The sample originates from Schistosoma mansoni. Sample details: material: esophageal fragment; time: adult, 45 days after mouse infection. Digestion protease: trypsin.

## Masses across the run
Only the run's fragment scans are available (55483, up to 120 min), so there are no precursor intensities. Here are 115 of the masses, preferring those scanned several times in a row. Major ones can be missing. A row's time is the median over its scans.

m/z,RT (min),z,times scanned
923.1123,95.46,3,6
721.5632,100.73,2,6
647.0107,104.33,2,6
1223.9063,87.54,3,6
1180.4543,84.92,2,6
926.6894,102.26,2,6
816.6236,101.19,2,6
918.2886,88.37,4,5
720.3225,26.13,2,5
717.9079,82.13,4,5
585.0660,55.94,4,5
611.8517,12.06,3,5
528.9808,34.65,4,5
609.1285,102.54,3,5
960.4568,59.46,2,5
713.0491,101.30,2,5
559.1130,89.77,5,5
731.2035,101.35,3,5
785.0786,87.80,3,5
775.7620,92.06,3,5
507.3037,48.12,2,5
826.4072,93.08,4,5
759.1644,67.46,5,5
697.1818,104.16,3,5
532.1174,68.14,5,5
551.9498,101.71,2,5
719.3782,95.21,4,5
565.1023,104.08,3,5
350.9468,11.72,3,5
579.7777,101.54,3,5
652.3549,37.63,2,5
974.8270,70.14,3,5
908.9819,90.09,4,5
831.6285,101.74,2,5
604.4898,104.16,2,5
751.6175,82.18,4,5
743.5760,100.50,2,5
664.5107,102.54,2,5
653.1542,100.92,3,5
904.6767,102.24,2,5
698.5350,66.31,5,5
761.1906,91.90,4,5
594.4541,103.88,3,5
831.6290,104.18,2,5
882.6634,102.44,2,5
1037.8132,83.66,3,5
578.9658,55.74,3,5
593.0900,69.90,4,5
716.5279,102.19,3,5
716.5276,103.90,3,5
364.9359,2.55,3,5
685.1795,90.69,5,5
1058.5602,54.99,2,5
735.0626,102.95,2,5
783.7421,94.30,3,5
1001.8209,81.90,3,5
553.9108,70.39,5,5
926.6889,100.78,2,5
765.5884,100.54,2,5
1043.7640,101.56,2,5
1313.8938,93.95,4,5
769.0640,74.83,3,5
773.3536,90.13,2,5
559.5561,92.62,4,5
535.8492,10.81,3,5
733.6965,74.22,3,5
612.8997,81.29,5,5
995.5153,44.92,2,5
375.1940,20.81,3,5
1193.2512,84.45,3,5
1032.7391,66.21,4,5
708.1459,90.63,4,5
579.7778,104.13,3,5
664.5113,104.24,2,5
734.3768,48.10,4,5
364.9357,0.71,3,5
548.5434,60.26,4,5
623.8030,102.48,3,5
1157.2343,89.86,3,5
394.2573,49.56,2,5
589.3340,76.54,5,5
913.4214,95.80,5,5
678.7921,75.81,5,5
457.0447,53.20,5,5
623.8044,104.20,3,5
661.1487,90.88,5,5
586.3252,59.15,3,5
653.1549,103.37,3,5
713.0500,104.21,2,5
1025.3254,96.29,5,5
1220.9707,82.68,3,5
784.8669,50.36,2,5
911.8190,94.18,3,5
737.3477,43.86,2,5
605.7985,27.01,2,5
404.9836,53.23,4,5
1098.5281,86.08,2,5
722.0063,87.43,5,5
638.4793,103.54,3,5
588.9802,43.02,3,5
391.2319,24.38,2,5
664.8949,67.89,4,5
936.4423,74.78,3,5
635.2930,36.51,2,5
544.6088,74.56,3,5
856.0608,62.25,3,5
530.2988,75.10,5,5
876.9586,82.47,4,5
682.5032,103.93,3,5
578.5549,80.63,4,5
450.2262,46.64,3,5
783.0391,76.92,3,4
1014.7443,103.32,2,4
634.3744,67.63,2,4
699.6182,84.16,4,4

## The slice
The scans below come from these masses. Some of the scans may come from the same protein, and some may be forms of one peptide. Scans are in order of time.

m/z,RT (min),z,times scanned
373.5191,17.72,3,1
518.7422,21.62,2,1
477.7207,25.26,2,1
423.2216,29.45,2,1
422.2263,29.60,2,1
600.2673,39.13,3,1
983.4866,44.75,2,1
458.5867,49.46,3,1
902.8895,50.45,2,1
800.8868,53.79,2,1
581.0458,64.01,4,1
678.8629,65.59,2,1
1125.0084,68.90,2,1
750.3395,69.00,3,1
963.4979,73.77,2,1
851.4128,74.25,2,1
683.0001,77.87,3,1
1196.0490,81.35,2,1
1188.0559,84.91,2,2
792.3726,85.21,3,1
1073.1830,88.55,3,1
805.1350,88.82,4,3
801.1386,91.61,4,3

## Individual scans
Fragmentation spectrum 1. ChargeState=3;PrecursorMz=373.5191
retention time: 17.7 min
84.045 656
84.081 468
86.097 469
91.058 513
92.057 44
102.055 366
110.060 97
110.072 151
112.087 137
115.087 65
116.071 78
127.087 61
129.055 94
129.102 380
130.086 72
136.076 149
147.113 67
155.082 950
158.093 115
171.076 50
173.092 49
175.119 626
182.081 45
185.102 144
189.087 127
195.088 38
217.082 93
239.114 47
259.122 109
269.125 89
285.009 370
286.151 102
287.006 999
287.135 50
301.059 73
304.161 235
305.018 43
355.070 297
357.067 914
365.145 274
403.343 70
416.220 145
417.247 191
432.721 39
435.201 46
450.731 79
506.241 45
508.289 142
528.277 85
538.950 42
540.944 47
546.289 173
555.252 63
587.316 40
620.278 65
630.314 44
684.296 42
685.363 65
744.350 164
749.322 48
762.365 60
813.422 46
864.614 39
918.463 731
Annotation: 175.119 y1, 304.161 y2, 417.247 y3, 546.289 y4, 416.220 y6^2+, 918.463 y7, 287.135 b5^2+, 158.093 y1-NH3, 286.151 y2-H2O, 528.277 y4-H2O, 685.363 y5-NH3, 813.422 y6-H2O, 450.731 y7-H2O^2+, 555.252 b5-H2O, 684.296 b6-H2O, 102.055 a1, 173.092 a2, 84.045 imm. E-H2O, 86.097 imm. L/I, 112.087 imm. R-NH3
Top candidate: EASERELER
Estimated confidence: near certain
Likely interfering peptide: LEKENAMER/3 at m/z 373.85, with 435.201 y3, 506.241 y4, 620.278 y5, 749.322 y6

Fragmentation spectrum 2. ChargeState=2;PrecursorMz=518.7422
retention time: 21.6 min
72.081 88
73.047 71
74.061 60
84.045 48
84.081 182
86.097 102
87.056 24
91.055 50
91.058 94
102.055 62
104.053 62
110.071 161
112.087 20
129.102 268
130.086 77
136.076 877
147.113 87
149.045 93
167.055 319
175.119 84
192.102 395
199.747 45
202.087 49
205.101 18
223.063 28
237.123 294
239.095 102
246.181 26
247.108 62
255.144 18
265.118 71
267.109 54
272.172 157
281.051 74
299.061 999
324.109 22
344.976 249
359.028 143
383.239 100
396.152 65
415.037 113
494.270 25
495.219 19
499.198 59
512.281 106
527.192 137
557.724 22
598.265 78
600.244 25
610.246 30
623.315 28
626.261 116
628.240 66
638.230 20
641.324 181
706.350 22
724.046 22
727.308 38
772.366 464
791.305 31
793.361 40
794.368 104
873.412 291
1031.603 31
Annotation: 147.113 y1, 246.181 y2, 383.239 y3, 512.281 y4, 641.324 y5, 772.366 y6, 873.412 y7, 265.118 b2, 791.305 b6, 129.102 y1-H2O, 130.086 y1-NH3, 494.270 y4-H2O, 623.315 y5-H2O, 247.108 b2-H2O, 237.123 a2, 396.152 internal-EEH, 495.219 internal-EEHV, 527.192 internal-MEEH, 72.081 imm. V, 74.061 imm. T, 84.045 imm. E-H2O, 84.081 imm. K-NH3, 102.055 imm. E, 104.053 imm. M, 110.071 imm. H, 136.076 imm. Y
Top candidate: YTMEEHVK
Estimated confidence: near certain

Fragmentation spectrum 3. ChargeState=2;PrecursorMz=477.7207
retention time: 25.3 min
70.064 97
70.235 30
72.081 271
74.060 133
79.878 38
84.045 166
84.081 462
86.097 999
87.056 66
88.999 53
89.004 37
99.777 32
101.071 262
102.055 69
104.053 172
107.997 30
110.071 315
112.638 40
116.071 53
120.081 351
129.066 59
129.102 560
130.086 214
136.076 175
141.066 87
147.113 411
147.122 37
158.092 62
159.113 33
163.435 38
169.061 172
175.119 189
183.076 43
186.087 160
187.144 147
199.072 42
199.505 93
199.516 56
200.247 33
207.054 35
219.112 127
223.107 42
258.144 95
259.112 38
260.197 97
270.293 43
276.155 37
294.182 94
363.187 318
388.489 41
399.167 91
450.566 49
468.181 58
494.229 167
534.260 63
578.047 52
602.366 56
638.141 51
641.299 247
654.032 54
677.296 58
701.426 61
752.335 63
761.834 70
Annotation: 147.113 y1, 276.155 y2, 363.187 y3, 494.229 y4, 641.299 y5, 186.087 b2, 129.102 y1-H2O, 130.086 y1-NH3, 258.144 y2-H2O, 752.335 y6-NH3, 169.061 b2-NH3, 158.092 a2, 84.045 imm. E-H2O, 84.081 imm. K-NH3, 87.056 imm. N, 101.071 imm. Q, 102.055 imm. E, 104.053 imm. M, 120.081 imm. F
Top candidate: ANQFMSEK
Estimated confidence: near certain

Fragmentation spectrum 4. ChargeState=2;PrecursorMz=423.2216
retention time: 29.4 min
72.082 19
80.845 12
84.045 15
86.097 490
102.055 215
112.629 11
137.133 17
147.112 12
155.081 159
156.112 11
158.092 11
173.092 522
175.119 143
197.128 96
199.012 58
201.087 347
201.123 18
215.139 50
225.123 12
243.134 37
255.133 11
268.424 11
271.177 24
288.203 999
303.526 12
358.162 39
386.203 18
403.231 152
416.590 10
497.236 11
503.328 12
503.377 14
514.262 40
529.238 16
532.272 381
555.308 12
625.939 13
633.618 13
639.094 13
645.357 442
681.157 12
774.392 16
Annotation: 175.119 y1, 288.203 y2, 403.231 y3, 532.272 y4, 645.357 y5, 774.392 y6, 201.087 b2, 158.092 y1-NH3, 271.177 y2-NH3, 386.203 y3-NH3, 514.262 y4-H2O, 173.092 a2, 215.139 internal-EI-CO, 225.123 internal-EI-H2O, 243.134 internal-EI, 358.162 internal-IED, 84.045 imm. E-H2O, 86.097 imm. L/I, 102.055 imm. E
Top candidate: AEIEDIR
Estimated confidence: near certain

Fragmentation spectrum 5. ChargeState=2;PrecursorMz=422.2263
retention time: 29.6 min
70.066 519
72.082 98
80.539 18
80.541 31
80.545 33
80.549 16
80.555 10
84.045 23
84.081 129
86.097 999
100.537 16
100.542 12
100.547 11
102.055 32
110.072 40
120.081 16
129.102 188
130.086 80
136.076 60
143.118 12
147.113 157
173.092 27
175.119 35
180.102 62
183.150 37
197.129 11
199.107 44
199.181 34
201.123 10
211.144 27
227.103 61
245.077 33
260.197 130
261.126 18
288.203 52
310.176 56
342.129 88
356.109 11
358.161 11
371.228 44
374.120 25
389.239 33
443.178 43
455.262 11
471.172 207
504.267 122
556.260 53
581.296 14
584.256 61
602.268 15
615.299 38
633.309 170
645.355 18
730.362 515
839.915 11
Annotation: 147.113 y1, 260.197 y2, 389.239 y3, 504.267 y4, 633.309 y5, 730.362 y6, 211.144 b2, 584.256 b5, 129.102 y1-H2O, 130.086 y1-NH3, 371.228 y3-H2O, 615.299 y5-H2O, 183.150 a2, 556.260 a5, 199.107 internal-PE-CO, 227.103 internal-PE, 245.077 internal-ED, 342.129 internal-PED, 356.109 internal-EDE-H2O, 358.161 internal-DEL, 374.120 internal-EDE, 471.172 internal-PEDE, 70.066 imm. P, 84.045 imm. E-H2O, 84.081 imm. K-NH3, 86.097 imm. L/I, 102.055 imm. E
Top candidate: LPEDELK
Estimated confidence: near certain

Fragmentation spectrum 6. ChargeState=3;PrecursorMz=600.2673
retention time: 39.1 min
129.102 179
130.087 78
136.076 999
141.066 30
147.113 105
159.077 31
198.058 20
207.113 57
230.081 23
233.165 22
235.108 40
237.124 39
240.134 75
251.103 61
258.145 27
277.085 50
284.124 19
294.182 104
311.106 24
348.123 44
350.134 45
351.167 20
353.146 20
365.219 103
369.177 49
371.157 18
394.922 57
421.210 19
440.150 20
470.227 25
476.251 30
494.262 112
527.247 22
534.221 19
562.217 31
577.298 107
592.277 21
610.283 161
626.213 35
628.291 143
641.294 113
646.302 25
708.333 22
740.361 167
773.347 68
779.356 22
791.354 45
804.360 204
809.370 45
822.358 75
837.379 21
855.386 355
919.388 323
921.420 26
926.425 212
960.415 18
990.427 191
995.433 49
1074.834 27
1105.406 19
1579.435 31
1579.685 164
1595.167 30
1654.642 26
Annotation: 147.113 y1, 294.182 y2, 365.219 y3, 494.262 y4, 641.294 y5, 804.360 y6, 919.388 y7, 990.427 y8, 258.145 b2, 646.302 b6, 809.370 b7, 995.433 b9, 129.102 y1-H2O, 130.087 y1-NH3, 476.251 y4-H2O, 577.298 y5-CH4SO, 740.361 y6-CH4SO, 855.386 y7-CH4SO, 926.425 y8-CH4SO, 240.134 b2-H2O, 369.177 b3-H2O, 470.227 b4-H2O, 527.247 b5-H2O, 628.291 b6-H2O, 791.354 b7-H2O, 141.066 internal-TG-H2O, 159.077 internal-TG, 207.113 internal-YA-CO, 235.108 internal-YA, 277.085 internal-M[+15.9949]E, 311.106 internal-YM[+15.9949], 348.123 internal-M[+15.9949]EA, 350.134 internal-YAD, 440.150 internal-YM[+15.9949]E, 136.076 imm. Y
Top candidate: EKETGTYADYM[+15.9949]EAFK
Estimated confidence: near certain

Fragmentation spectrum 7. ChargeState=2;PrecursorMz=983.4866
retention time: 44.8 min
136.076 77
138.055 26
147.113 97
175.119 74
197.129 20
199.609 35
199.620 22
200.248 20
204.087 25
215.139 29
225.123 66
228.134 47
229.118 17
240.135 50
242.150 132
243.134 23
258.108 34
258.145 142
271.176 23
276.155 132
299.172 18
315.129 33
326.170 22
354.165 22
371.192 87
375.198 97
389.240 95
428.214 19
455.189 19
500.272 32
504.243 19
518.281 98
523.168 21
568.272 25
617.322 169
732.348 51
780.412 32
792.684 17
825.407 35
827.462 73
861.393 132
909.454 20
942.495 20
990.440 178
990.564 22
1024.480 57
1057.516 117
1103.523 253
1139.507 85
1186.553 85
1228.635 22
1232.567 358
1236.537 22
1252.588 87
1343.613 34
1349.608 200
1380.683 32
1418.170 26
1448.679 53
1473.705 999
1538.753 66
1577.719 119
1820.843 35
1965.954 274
Annotation: 147.113 y1, 276.155 y2, 389.240 y3, 518.281 y4, 780.412 y6, 909.454 y7, 1024.480 y8, 1139.507 y9, 1252.588 y10, 1380.683 y11, 1538.753 y13, 228.134 b3, 299.172 b4, 428.214 b5, 827.462 b9, 942.495 b10, 1057.516 b11, 1186.553 b12, 1349.608 b13, 1448.679 b14, 1577.719 b15, 258.145 y2-H2O, 500.272 y4-H2O, 825.407 y14-H2O^2+, 568.272 b7-H2O, 271.176 a4, 1965.954 precursor, 258.108 internal-GAE, 315.129 internal-GGAE, 523.168 internal-DDEY, 136.076 imm. Y
Top candidate: IGGAEGTKLDDEYVEIEK
Estimated confidence: near certain

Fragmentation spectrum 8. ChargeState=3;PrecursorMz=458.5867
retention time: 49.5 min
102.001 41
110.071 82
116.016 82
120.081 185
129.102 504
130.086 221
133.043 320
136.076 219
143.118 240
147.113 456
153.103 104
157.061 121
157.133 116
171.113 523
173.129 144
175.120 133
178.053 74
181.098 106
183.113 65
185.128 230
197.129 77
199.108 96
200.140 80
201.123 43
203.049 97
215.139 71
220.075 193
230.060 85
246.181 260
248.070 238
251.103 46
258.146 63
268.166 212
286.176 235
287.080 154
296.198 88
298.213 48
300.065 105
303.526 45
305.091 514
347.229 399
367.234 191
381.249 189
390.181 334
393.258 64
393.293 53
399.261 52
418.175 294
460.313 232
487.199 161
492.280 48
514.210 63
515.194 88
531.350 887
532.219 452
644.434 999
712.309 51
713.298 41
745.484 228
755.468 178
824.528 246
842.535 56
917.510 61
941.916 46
Annotation: 147.113 y1, 246.181 y2, 347.229 y3, 460.313 y4, 531.350 y5, 644.434 y6, 745.484 y7, 842.535 y8, 248.070 b2, 305.091 b3, 418.175 b4, 532.219 b5, 129.102 y1-H2O, 130.086 y1-NH3, 824.528 y8-H2O, 230.060 b2-H2O, 287.080 b3-H2O, 514.210 b5-H2O, 515.194 b5-NH3, 712.309 b7-H2O, 713.298 b7-NH3, 133.043 a1, 220.075 a2, 390.181 a4, 143.118 internal-GI-CO, 157.133 internal-IA-CO, 171.113 internal-GI, 173.129 internal-TV-CO, 181.098 internal-PT-H2O, 183.113 internal-TV-H2O, 185.128 internal-IA, 197.129 internal-TI-H2O, 199.108 internal-PT, 201.123 internal-TV, 215.139 internal-TI, 258.146 internal-SGI, 268.166 internal-TIA-H2O, 286.176 internal-TIA, 298.213 internal-IAL, 399.261 internal-TIAL
Top candidate: C[+57.0215]SGINPTIALTVK
Estimated confidence: near certain

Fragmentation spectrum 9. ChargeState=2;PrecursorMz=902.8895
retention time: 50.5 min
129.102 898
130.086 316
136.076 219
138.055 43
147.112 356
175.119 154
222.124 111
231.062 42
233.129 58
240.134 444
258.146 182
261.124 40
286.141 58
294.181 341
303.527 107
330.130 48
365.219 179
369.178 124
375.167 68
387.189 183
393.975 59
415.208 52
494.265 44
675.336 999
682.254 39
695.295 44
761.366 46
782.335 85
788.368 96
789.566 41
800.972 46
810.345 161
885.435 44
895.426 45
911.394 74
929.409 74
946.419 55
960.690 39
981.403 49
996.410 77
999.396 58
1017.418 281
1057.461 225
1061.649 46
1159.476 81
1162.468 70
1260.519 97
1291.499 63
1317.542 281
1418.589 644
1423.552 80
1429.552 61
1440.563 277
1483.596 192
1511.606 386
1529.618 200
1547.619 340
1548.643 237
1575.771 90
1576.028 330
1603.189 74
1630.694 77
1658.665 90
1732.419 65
Against scan 6, the neutral mass is about 5.98 Da heavier. The peaks in common include scan 6's b2, y1, y2, y3 and y4. Moved by the same mass: scan 6's y8 to 996.410.
Annotation: 147.112 y1, 294.181 y2, 365.219 y3, 494.265 y4, 788.368 y6, 996.410 y8, 1159.476 y9, 1260.519 y10, 1317.542 y11, 1418.589 y12, 1547.619 y13, 258.146 b2, 387.189 b3, 1017.418 b9, 1440.563 b12, 1511.606 b13, 1658.665 b14, 129.102 y1-H2O, 130.086 y1-NH3, 1529.618 y13-H2O, 240.134 b2-H2O, 369.178 b3-H2O, 999.396 b9-H2O, 1162.468 b10-H2O, 1423.552 b12-NH3, 1483.596 a13, 136.076 imm. Y
Top candidate: EKETGTYADYMEAFK with a sodium ion in place of a proton (+21.982 Da) (unlocalised)
Estimated confidence: very likely

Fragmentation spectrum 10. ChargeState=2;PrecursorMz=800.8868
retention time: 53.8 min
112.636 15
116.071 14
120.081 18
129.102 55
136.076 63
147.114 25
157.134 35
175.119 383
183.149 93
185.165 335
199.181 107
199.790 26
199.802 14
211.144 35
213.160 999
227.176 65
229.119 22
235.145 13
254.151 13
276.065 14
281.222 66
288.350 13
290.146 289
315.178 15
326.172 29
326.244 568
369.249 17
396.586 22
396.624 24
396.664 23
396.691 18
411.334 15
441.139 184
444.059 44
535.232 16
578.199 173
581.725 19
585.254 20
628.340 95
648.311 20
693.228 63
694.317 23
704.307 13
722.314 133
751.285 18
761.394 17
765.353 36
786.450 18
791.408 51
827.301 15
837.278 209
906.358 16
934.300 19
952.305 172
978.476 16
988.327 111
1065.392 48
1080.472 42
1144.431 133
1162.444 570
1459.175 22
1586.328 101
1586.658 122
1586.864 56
Annotation: -
Top candidate: no confident match

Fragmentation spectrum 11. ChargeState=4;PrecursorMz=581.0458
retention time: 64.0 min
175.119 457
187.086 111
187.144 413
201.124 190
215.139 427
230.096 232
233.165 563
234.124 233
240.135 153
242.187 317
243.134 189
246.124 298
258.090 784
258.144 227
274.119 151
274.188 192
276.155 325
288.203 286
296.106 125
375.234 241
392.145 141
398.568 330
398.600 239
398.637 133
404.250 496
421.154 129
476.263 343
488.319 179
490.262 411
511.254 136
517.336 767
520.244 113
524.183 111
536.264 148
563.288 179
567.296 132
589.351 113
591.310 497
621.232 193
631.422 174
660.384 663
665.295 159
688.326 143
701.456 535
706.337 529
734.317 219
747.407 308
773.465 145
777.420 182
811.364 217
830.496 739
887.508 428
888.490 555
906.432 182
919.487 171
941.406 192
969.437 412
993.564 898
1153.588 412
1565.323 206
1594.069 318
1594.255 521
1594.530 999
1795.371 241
Annotation: 276.155 y2, 404.250 y3, 517.336 y4, 701.456 y6, 830.496 y7, 993.564 y8, 1153.588 y9, 567.296 b4, 811.364 b6, 536.264 b8^2+, 258.144 y2-H2O, 274.119 b2-H2O, 665.295 b5-NH3, 941.406 b7-NH3, 392.145 internal-FDE, 421.154 internal-PC[+57.0215]Y, 520.244 internal-KFDE, 524.183 internal-C[+57.0215]YEA, 621.232 internal-PC[+57.0215]YEA, 734.317 internal-PC[+57.0215]YEAI
Top candidate: QYKFDEFLPC[+57.0215]YEAILKEK
Estimated confidence: near certain

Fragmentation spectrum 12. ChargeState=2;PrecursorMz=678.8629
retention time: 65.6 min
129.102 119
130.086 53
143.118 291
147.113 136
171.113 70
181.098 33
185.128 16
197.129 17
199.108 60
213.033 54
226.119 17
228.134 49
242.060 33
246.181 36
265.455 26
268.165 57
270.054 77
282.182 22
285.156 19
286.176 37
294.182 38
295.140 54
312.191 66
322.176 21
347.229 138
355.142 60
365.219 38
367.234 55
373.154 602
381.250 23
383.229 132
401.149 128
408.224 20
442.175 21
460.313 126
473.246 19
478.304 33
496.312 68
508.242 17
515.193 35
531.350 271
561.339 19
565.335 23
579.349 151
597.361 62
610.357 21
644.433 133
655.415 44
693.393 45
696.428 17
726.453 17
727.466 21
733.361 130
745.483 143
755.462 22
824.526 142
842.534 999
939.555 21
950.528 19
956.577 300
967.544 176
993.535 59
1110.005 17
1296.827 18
Relative to scan 8, the neutral mass is about 17.03 Da lighter. Recurring here: that scan's y1, y2, y3, y4, y5, y6, y7 and y8. Moved by the same mass: that scan's b4 to 401.149, b5 to 515.193.
Annotation: 147.113 y1, 246.181 y2, 347.229 y3, 460.313 y4, 531.350 y5, 644.433 y6, 745.483 y7, 842.534 y8, 956.577 y9, 401.149 b4, 515.193 b5, 129.102 y1-H2O, 130.086 y1-NH3, 727.466 y7-H2O, 824.526 y8-H2O, 939.555 y9-NH3, 213.033 b2-H2O, 270.054 b3-H2O, 373.154 a4, 143.118 internal-GI-CO, 171.113 internal-GI, 181.098 internal-PT-H2O, 185.128 internal-IA, 199.108 internal-PT, 228.134 internal-IN, 268.165 internal-TIA-H2O, 285.156 internal-GIN, 286.176 internal-TIA, 294.182 internal-PTI-H2O, 312.191 internal-PTI, 383.229 internal-PTIA, 496.312 internal-PTIAL, 597.361 internal-PTIALT
Top candidate: C[+39.9949]SGINPTIALTVK
Estimated confidence: likely

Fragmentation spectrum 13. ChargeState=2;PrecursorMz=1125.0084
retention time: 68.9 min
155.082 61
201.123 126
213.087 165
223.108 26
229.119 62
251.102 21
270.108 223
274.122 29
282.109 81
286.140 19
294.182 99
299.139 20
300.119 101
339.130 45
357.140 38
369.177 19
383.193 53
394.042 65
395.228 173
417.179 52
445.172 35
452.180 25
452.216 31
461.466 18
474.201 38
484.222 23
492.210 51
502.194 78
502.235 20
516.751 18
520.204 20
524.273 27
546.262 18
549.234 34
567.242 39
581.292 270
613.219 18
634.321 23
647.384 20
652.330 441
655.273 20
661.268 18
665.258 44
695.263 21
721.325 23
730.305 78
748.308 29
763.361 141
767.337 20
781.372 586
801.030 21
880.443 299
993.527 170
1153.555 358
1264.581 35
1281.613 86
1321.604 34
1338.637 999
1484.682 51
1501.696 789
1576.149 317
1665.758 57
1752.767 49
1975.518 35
Annotation: 294.182 y2, 395.228 y3, 524.273 y4, 581.292 y5, 652.330 y6, 781.372 y7, 880.443 y8, 993.527 y9, 1153.555 y10, 1281.613 y11, 1338.637 y12, 1501.696 y13, 229.119 b2, 286.140 b3, 383.193 b4, 748.308 b7, 634.321 y6-H2O, 763.361 y7-H2O, 1264.581 y11-NH3, 1321.604 y12-NH3, 1484.682 y13-NH3, 567.242 b6-H2O, 730.305 b7-H2O, 201.123 a2, 155.082 internal-GP, 213.087 internal-PD, 223.108 internal-SY-CO, 251.102 internal-SY, 270.108 internal-GPD, 274.122 internal-C[+57.0215]L, 282.109 internal-PDS-H2O, 300.119 internal-PDS, 357.140 internal-GPDS, 502.235 internal-C[+57.0215]LVE
Top candidate: DLGPDSYYGQC[+57.0215]LVEAGETFK
Estimated confidence: near certain

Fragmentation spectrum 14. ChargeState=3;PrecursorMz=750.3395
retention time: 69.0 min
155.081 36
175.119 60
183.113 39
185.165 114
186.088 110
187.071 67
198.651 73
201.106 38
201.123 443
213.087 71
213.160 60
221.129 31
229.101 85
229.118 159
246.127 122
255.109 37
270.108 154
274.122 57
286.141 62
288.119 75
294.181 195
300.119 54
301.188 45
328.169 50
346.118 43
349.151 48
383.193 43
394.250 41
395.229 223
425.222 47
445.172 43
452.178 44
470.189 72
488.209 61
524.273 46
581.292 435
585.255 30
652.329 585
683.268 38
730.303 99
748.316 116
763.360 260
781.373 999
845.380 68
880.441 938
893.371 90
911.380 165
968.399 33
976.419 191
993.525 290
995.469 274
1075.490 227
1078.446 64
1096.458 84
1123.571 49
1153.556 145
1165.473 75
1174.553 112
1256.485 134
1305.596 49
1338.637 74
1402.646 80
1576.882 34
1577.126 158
Same neutral mass as scan 13, at another charge and at about the same time. Recurring here: that scan's y4, y5, y6, y7, y8, y9, y10 and y12.
Annotation: 294.181 y2, 395.229 y3, 524.273 y4, 581.292 y5, 652.329 y6, 781.373 y7, 880.441 y8, 993.525 y9, 1153.556 y10, 1338.637 y12, 229.118 b2, 286.141 b3, 383.193 b4, 585.255 b6, 748.316 b7, 911.380 b8, 968.399 b9, 1096.458 b10, 1256.485 b11, 763.360 y7-H2O, 730.303 b7-H2O, 893.371 b8-H2O, 1078.446 b10-H2O, 201.123 a2, 155.081 internal-GP, 185.165 internal-LV-CO, 186.088 internal-GQ, 187.071 internal-GE, 213.087 internal-PD, 213.160 internal-LV, 246.127 internal-C[+57.0215]L-CO, 270.108 internal-GPD, 274.122 internal-C[+57.0215]L, 288.119 internal-GET, 300.119 internal-PDS, 346.118 internal-GQC[+57.0215], 349.151 internal-YGQ, 683.268 internal-PDSYYG
Top candidate: DLGPDSYYGQC[+57.0215]LVEAGETFK
Estimated confidence: near certain

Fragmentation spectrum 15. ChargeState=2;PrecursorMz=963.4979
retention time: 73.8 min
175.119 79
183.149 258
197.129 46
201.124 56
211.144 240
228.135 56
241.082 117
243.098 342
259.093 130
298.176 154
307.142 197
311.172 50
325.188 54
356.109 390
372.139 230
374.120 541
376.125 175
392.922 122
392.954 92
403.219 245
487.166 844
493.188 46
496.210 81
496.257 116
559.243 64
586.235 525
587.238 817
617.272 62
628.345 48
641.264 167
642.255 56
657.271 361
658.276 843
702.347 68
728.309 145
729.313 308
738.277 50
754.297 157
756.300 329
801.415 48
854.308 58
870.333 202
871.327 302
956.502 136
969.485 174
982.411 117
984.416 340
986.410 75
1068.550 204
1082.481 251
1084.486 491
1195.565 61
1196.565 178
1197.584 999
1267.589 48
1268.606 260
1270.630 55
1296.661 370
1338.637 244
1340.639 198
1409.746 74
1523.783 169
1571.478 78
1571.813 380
Annotation: 403.219 y4, 496.257 b4, 969.485 b8, 1068.550 b9, 1197.584 b10, 1296.661 b11, 1409.746 b12, 1523.783 b13
Top candidate: KGYFPVNYVEVINPLSS
Estimated confidence: very likely

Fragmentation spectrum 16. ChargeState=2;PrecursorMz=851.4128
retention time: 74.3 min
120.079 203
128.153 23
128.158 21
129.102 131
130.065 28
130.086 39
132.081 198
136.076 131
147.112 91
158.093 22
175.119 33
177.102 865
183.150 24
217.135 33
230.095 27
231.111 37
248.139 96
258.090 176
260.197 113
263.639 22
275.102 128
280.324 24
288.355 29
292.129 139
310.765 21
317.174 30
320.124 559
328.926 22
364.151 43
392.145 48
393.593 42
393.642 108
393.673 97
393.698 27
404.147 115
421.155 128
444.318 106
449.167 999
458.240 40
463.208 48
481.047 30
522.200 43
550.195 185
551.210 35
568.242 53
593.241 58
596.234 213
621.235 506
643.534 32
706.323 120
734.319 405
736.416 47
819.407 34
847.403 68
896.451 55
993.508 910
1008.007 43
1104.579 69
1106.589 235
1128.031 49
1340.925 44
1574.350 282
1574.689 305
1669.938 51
Annotation: 147.112 y1, 260.197 y2, 444.318 y4, 736.416 y6, 896.451 y7, 993.508 y8, 1106.589 y9, 320.124 b2, 449.167 b3, 596.234 b4, 129.102 y1-H2O, 130.086 y1-NH3, 177.102 a1, 292.129 a2, 568.242 a4, 230.095 internal-PC[+57.0215]-CO, 258.090 internal-PC[+57.0215], 364.151 internal-YEA, 392.145 internal-DEF, 421.155 internal-PC[+57.0215]Y, 550.195 internal-PC[+57.0215]YE, 621.235 internal-PC[+57.0215]YEA, 734.319 internal-PC[+57.0215]YEAI, 120.079 imm. F, 136.076 imm. Y
Top candidate: [+57.0215]-FDEFLPC[+57.0215]YEAILK
Estimated confidence: likely

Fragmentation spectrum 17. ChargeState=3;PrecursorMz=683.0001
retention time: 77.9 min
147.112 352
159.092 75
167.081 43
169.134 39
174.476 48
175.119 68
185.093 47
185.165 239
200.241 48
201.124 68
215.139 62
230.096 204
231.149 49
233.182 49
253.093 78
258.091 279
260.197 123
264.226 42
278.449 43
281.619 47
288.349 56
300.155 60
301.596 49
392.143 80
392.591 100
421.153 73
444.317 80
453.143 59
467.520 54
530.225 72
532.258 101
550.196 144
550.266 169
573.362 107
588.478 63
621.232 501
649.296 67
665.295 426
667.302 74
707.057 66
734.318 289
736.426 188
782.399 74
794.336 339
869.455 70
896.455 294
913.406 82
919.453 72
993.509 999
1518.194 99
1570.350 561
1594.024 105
Annotation: 147.112 y1, 260.197 y2, 444.317 y4, 573.362 y5, 736.426 y6, 896.455 y7, 993.509 y8, 550.266 b4, 665.295 b5, 794.336 b6, 532.258 b4-H2O, 230.096 internal-PC[+57.0215]-CO, 258.091 internal-PC[+57.0215], 392.143 internal-FDE, 421.153 internal-PC[+57.0215]Y, 453.143 internal-C[+57.0215]YE, 550.196 internal-PC[+57.0215]YE, 621.232 internal-PC[+57.0215]YEA, 734.318 internal-PC[+57.0215]YEAI
Top candidate: [-17.0265]-QYKFDEFLPC[+57.0215]YEAILK
Estimated confidence: near certain

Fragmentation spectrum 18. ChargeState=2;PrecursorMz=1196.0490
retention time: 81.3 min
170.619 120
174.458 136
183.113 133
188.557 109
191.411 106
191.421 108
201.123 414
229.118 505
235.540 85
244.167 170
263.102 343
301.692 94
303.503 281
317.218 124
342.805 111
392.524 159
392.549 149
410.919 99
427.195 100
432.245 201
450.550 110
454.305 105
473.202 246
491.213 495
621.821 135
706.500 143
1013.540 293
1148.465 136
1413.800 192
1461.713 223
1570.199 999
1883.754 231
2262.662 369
Annotation: 317.218 y3, 432.245 y4, 229.118 b2, 491.213 b4, 1013.540 y10-CH4SO, 1461.713 y13-CH4SO, 473.202 b4-H2O, 201.123 a2
Top candidate: EVFDLFDFWDGRDGM[+15.9949]IDAVK
Estimated confidence: toss-up

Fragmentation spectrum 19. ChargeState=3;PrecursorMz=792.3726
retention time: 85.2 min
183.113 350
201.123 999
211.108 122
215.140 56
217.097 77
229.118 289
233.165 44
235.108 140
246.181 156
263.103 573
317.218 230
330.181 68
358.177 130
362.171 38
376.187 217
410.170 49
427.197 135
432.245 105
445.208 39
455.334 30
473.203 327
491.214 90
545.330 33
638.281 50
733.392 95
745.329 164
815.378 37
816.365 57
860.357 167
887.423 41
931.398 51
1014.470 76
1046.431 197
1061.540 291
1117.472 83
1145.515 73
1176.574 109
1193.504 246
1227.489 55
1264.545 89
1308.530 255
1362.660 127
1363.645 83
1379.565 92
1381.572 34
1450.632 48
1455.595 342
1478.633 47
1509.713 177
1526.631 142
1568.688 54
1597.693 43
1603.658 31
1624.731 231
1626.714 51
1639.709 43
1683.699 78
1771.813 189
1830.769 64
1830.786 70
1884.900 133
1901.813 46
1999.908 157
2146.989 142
Annotation: 246.181 y2, 317.218 y3, 432.245 y4, 545.330 y5, 733.392 y7, 1061.540 y10, 1176.574 y11, 1362.660 y12, 1509.713 y13, 1624.731 y14, 1771.813 y15, 1884.900 y16, 1999.908 y17, 2146.989 y18, 229.118 b2, 376.187 b3, 491.214 b4, 1830.786 b15, 211.108 b2-H2O, 358.177 b3-H2O, 473.203 b4-H2O, 201.123 a2, 235.108 internal-FD-CO, 263.103 internal-FD, 362.171 internal-VFD, 410.170 internal-FDF
Top candidate: EVFDLFDFWDGRDGMIDAVK
Estimated confidence: near certain

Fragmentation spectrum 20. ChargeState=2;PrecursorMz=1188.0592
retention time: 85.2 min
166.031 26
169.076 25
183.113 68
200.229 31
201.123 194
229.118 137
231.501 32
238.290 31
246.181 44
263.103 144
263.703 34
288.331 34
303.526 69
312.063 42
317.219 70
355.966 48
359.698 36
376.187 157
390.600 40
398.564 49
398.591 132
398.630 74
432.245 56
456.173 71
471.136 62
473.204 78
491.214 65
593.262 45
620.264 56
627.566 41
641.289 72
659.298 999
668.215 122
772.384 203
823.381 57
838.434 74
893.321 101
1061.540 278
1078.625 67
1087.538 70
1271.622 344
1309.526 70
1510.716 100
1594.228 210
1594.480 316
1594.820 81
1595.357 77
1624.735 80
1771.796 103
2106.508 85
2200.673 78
Same neutral mass as scan 19, in a different charge state and at about the same time. The peaks in common include that scan's b3, b4, y2, y3, y4, y10, y14 and y15.
Annotation: 246.181 y2, 317.219 y3, 432.245 y4, 1061.540 y10, 1624.735 y14, 1771.796 y15, 229.118 b2, 376.187 b3, 491.214 b4, 473.204 b4-H2O, 201.123 a2
Top candidate: EVFDLFDFWDGRDGMIDAVK
Estimated confidence: very likely

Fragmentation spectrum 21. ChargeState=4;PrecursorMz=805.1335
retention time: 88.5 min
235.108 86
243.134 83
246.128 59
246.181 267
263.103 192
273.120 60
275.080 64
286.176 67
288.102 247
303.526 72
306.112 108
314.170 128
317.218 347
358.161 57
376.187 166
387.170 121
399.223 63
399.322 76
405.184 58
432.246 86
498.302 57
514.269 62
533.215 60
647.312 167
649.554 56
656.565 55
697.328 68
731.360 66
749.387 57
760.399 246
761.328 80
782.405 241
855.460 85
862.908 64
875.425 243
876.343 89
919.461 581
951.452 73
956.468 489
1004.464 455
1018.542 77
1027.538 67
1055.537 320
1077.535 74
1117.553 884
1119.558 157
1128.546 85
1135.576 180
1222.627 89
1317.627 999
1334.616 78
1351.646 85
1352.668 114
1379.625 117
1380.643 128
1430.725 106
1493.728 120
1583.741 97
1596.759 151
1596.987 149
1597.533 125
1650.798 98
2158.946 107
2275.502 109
Relative to scan 20, the neutral mass is about 842.40 Da heavier. Recurring here: that scan's y2, y3 and y4.
Annotation: 246.181 y2, 317.218 y3, 432.246 y4, 749.387 y7, 1077.535 y10, 314.170 b3, 956.468 b8, 1055.537 b9, 1317.627 b11, 1430.725 b12, 286.176 a3, 1027.538 a9, 358.161 internal-IED, 376.187 internal-EVF, 399.223 internal-IDAV, 498.302 internal-IREV
Top candidate: AEIEDIREVFDLFDFWDGRDGM[+15.9949]IDAVK
Estimated confidence: very likely

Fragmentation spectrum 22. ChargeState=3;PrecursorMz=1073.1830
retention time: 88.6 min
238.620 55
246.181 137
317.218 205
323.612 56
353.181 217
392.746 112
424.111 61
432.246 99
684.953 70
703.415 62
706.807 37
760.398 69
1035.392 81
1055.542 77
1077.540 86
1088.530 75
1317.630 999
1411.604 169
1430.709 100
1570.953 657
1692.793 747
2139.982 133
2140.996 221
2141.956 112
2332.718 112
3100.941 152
Same neutral mass as scan 21, at another charge and at about the same time. Recurring here: that scan's b9, b11, b12, y2, y3, y4 and y10.
Annotation: 246.181 y2, 317.218 y3, 432.246 y4, 1077.540 y10, 1055.542 b9, 1317.630 b11, 1430.709 b12, 1692.793 b14, 2140.996 b17
Top candidate: AEIEDIREVFDLFDFWDGRDGM[+15.9949]IDAVK
Estimated confidence: very likely

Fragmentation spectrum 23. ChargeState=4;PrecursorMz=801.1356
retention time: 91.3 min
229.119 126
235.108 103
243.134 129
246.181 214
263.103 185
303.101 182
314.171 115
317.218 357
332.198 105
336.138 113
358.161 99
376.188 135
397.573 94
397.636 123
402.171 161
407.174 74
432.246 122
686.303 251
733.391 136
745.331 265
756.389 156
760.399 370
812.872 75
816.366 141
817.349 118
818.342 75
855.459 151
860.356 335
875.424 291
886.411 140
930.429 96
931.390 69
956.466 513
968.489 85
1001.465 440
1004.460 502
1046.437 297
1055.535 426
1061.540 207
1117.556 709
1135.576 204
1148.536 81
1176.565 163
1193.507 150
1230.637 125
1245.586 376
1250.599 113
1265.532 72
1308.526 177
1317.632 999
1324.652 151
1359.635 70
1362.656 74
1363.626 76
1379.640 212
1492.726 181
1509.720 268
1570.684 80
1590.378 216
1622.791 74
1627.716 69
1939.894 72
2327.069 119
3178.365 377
Relative to scan 21, this peptide measures about 15.99 Da lighter. Recurring here: scan 21's b3, b8, b9, b11, y2, y3 and y4. Moved by the same mass: that scan's y7 to 733.391, y10 to 1061.540.
Annotation: 246.181 y2, 317.218 y3, 432.246 y4, 733.391 y7, 1061.540 y10, 1176.565 y11, 1362.656 y12, 1509.720 y13, 812.872 y14^2+, 886.411 y15^2+, 314.171 b3, 956.466 b8, 1055.535 b9, 1317.632 b11, 358.161 internal-IED, 376.188 internal-EVF
Top candidate: AEIEDIREVFDLFDFWDGRDGMIDAVK
Estimated confidence: near certain
Likely interfering peptide: GMFALLPLDTFSHGILENPFALMHQMDR/4 at m/z 801.15, with 336.138 b3, 407.174 b4, 686.303 y5, 817.349 y6, 930.429 y7, 1001.465 y8, 1148.536 y9, 1245.586 y10, 1359.635 y11

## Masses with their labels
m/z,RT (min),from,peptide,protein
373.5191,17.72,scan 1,EASERELER,"Arginine/serine-rich splicing factor, putative (G4LWC0)"
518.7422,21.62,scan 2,YTMEEHVK,Sh3-containing grb2-like protein 3 (Endophilin III) (A0A5K4ECE5)
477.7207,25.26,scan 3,ANQFMSEK,Sh3-containing grb2-like protein 3 (Endophilin III) (A0A5K4ECE5)
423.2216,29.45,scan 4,AEIEDIR,Putative myosin light chain 1 (A0A3Q0KF84)
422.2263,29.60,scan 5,LPEDELK,Sh3-containing grb2-like protein 3 (Endophilin III) (A0A5K4ECE5)
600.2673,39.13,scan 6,EKETGTYADYM[+15.9949]EAFK,Putative myosin light chain 1 (A0A3Q0KF84)
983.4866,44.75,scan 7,IGGAEGTKLDDEYVEIEK,Sh3-containing grb2-like protein 3 (Endophilin III) (A0A5K4ECE5)
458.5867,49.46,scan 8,C[+57.0215]SGINPTIALTVK,Putative myosin light chain 1 (A0A3Q0KF84)
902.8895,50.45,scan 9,EKETGTYADYMEAFK with a sodium ion in place of a proton (+21.982 Da); the site is not settled,Putative myosin light chain 1 (A0A3Q0KF84)
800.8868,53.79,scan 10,unknown,-
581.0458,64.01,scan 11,QYKFDEFLPC[+57.0215]YEAILKEK,Putative myosin light chain 1 (A0A3Q0KF84)
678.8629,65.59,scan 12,C[+39.9949]SGINPTIALTVK (uncertain),"Putative myosin light chain 1 (A0A3Q0KF84), if the peptide is right"
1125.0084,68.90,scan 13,DLGPDSYYGQC[+57.0215]LVEAGETFK,Sh3-containing grb2-like protein 3 (Endophilin III) (A0A5K4ECE5)
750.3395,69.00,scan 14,DLGPDSYYGQC[+57.0215]LVEAGETFK,Sh3-containing grb2-like protein 3 (Endophilin III) (A0A5K4ECE5)
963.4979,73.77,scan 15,KGYFPVNYVEVINPLSS,Sh3-containing grb2-like protein 3 (Endophilin III) (A0A5K4ECE5)
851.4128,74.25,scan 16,[+57.0215]-FDEFLPC[+57.0215]YEAILK (uncertain),"Putative myosin light chain 1 (A0A3Q0KF84), if the peptide is right"
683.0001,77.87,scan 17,[-17.0265]-QYKFDEFLPC[+57.0215]YEAILK,Putative myosin light chain 1 (A0A3Q0KF84)
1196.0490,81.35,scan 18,EVFDLFDFWDGRDGM[+15.9949]IDAVK (uncertain),"Putative myosin light chain 1 (A0A3Q0KF84), if the peptide is right"
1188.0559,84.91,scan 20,EVFDLFDFWDGRDGMIDAVK,Putative myosin light chain 1 (A0A3Q0KF84)
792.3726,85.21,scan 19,EVFDLFDFWDGRDGMIDAVK,Putative myosin light chain 1 (A0A3Q0KF84)
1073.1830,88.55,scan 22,AEIEDIREVFDLFDFWDGRDGM[+15.9949]IDAVK,Putative myosin light chain 1 (A0A3Q0KF84)
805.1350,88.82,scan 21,AEIEDIREVFDLFDFWDGRDGM[+15.9949]IDAVK,Putative myosin light chain 1 (A0A3Q0KF84)
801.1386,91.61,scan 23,AEIEDIREVFDLFDFWDGRDGMIDAVK,Putative myosin light chain 1 (A0A3Q0KF84)

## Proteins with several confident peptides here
- Scans 2, 3, 5, 7, 13, 14 and 15: 6 peptides of Sh3-containing grb2-like protein 3 (Endophilin III) (A0A5K4ECE5). These scans cover residues 32-57, 122-141, 148-155, 203-209 and 359-375 of its 375 residues.
- Scans 4, 6, 8, 9, 11, 17, 19, 20, 21, 22 and 23: 7 peptides of Putative myosin light chain 1 (A0A3Q0KF84). These scans cover residues 7-33, 40-52 and 63-93 of its 156 residues. Scans 12, 16 and 18 may belong here too.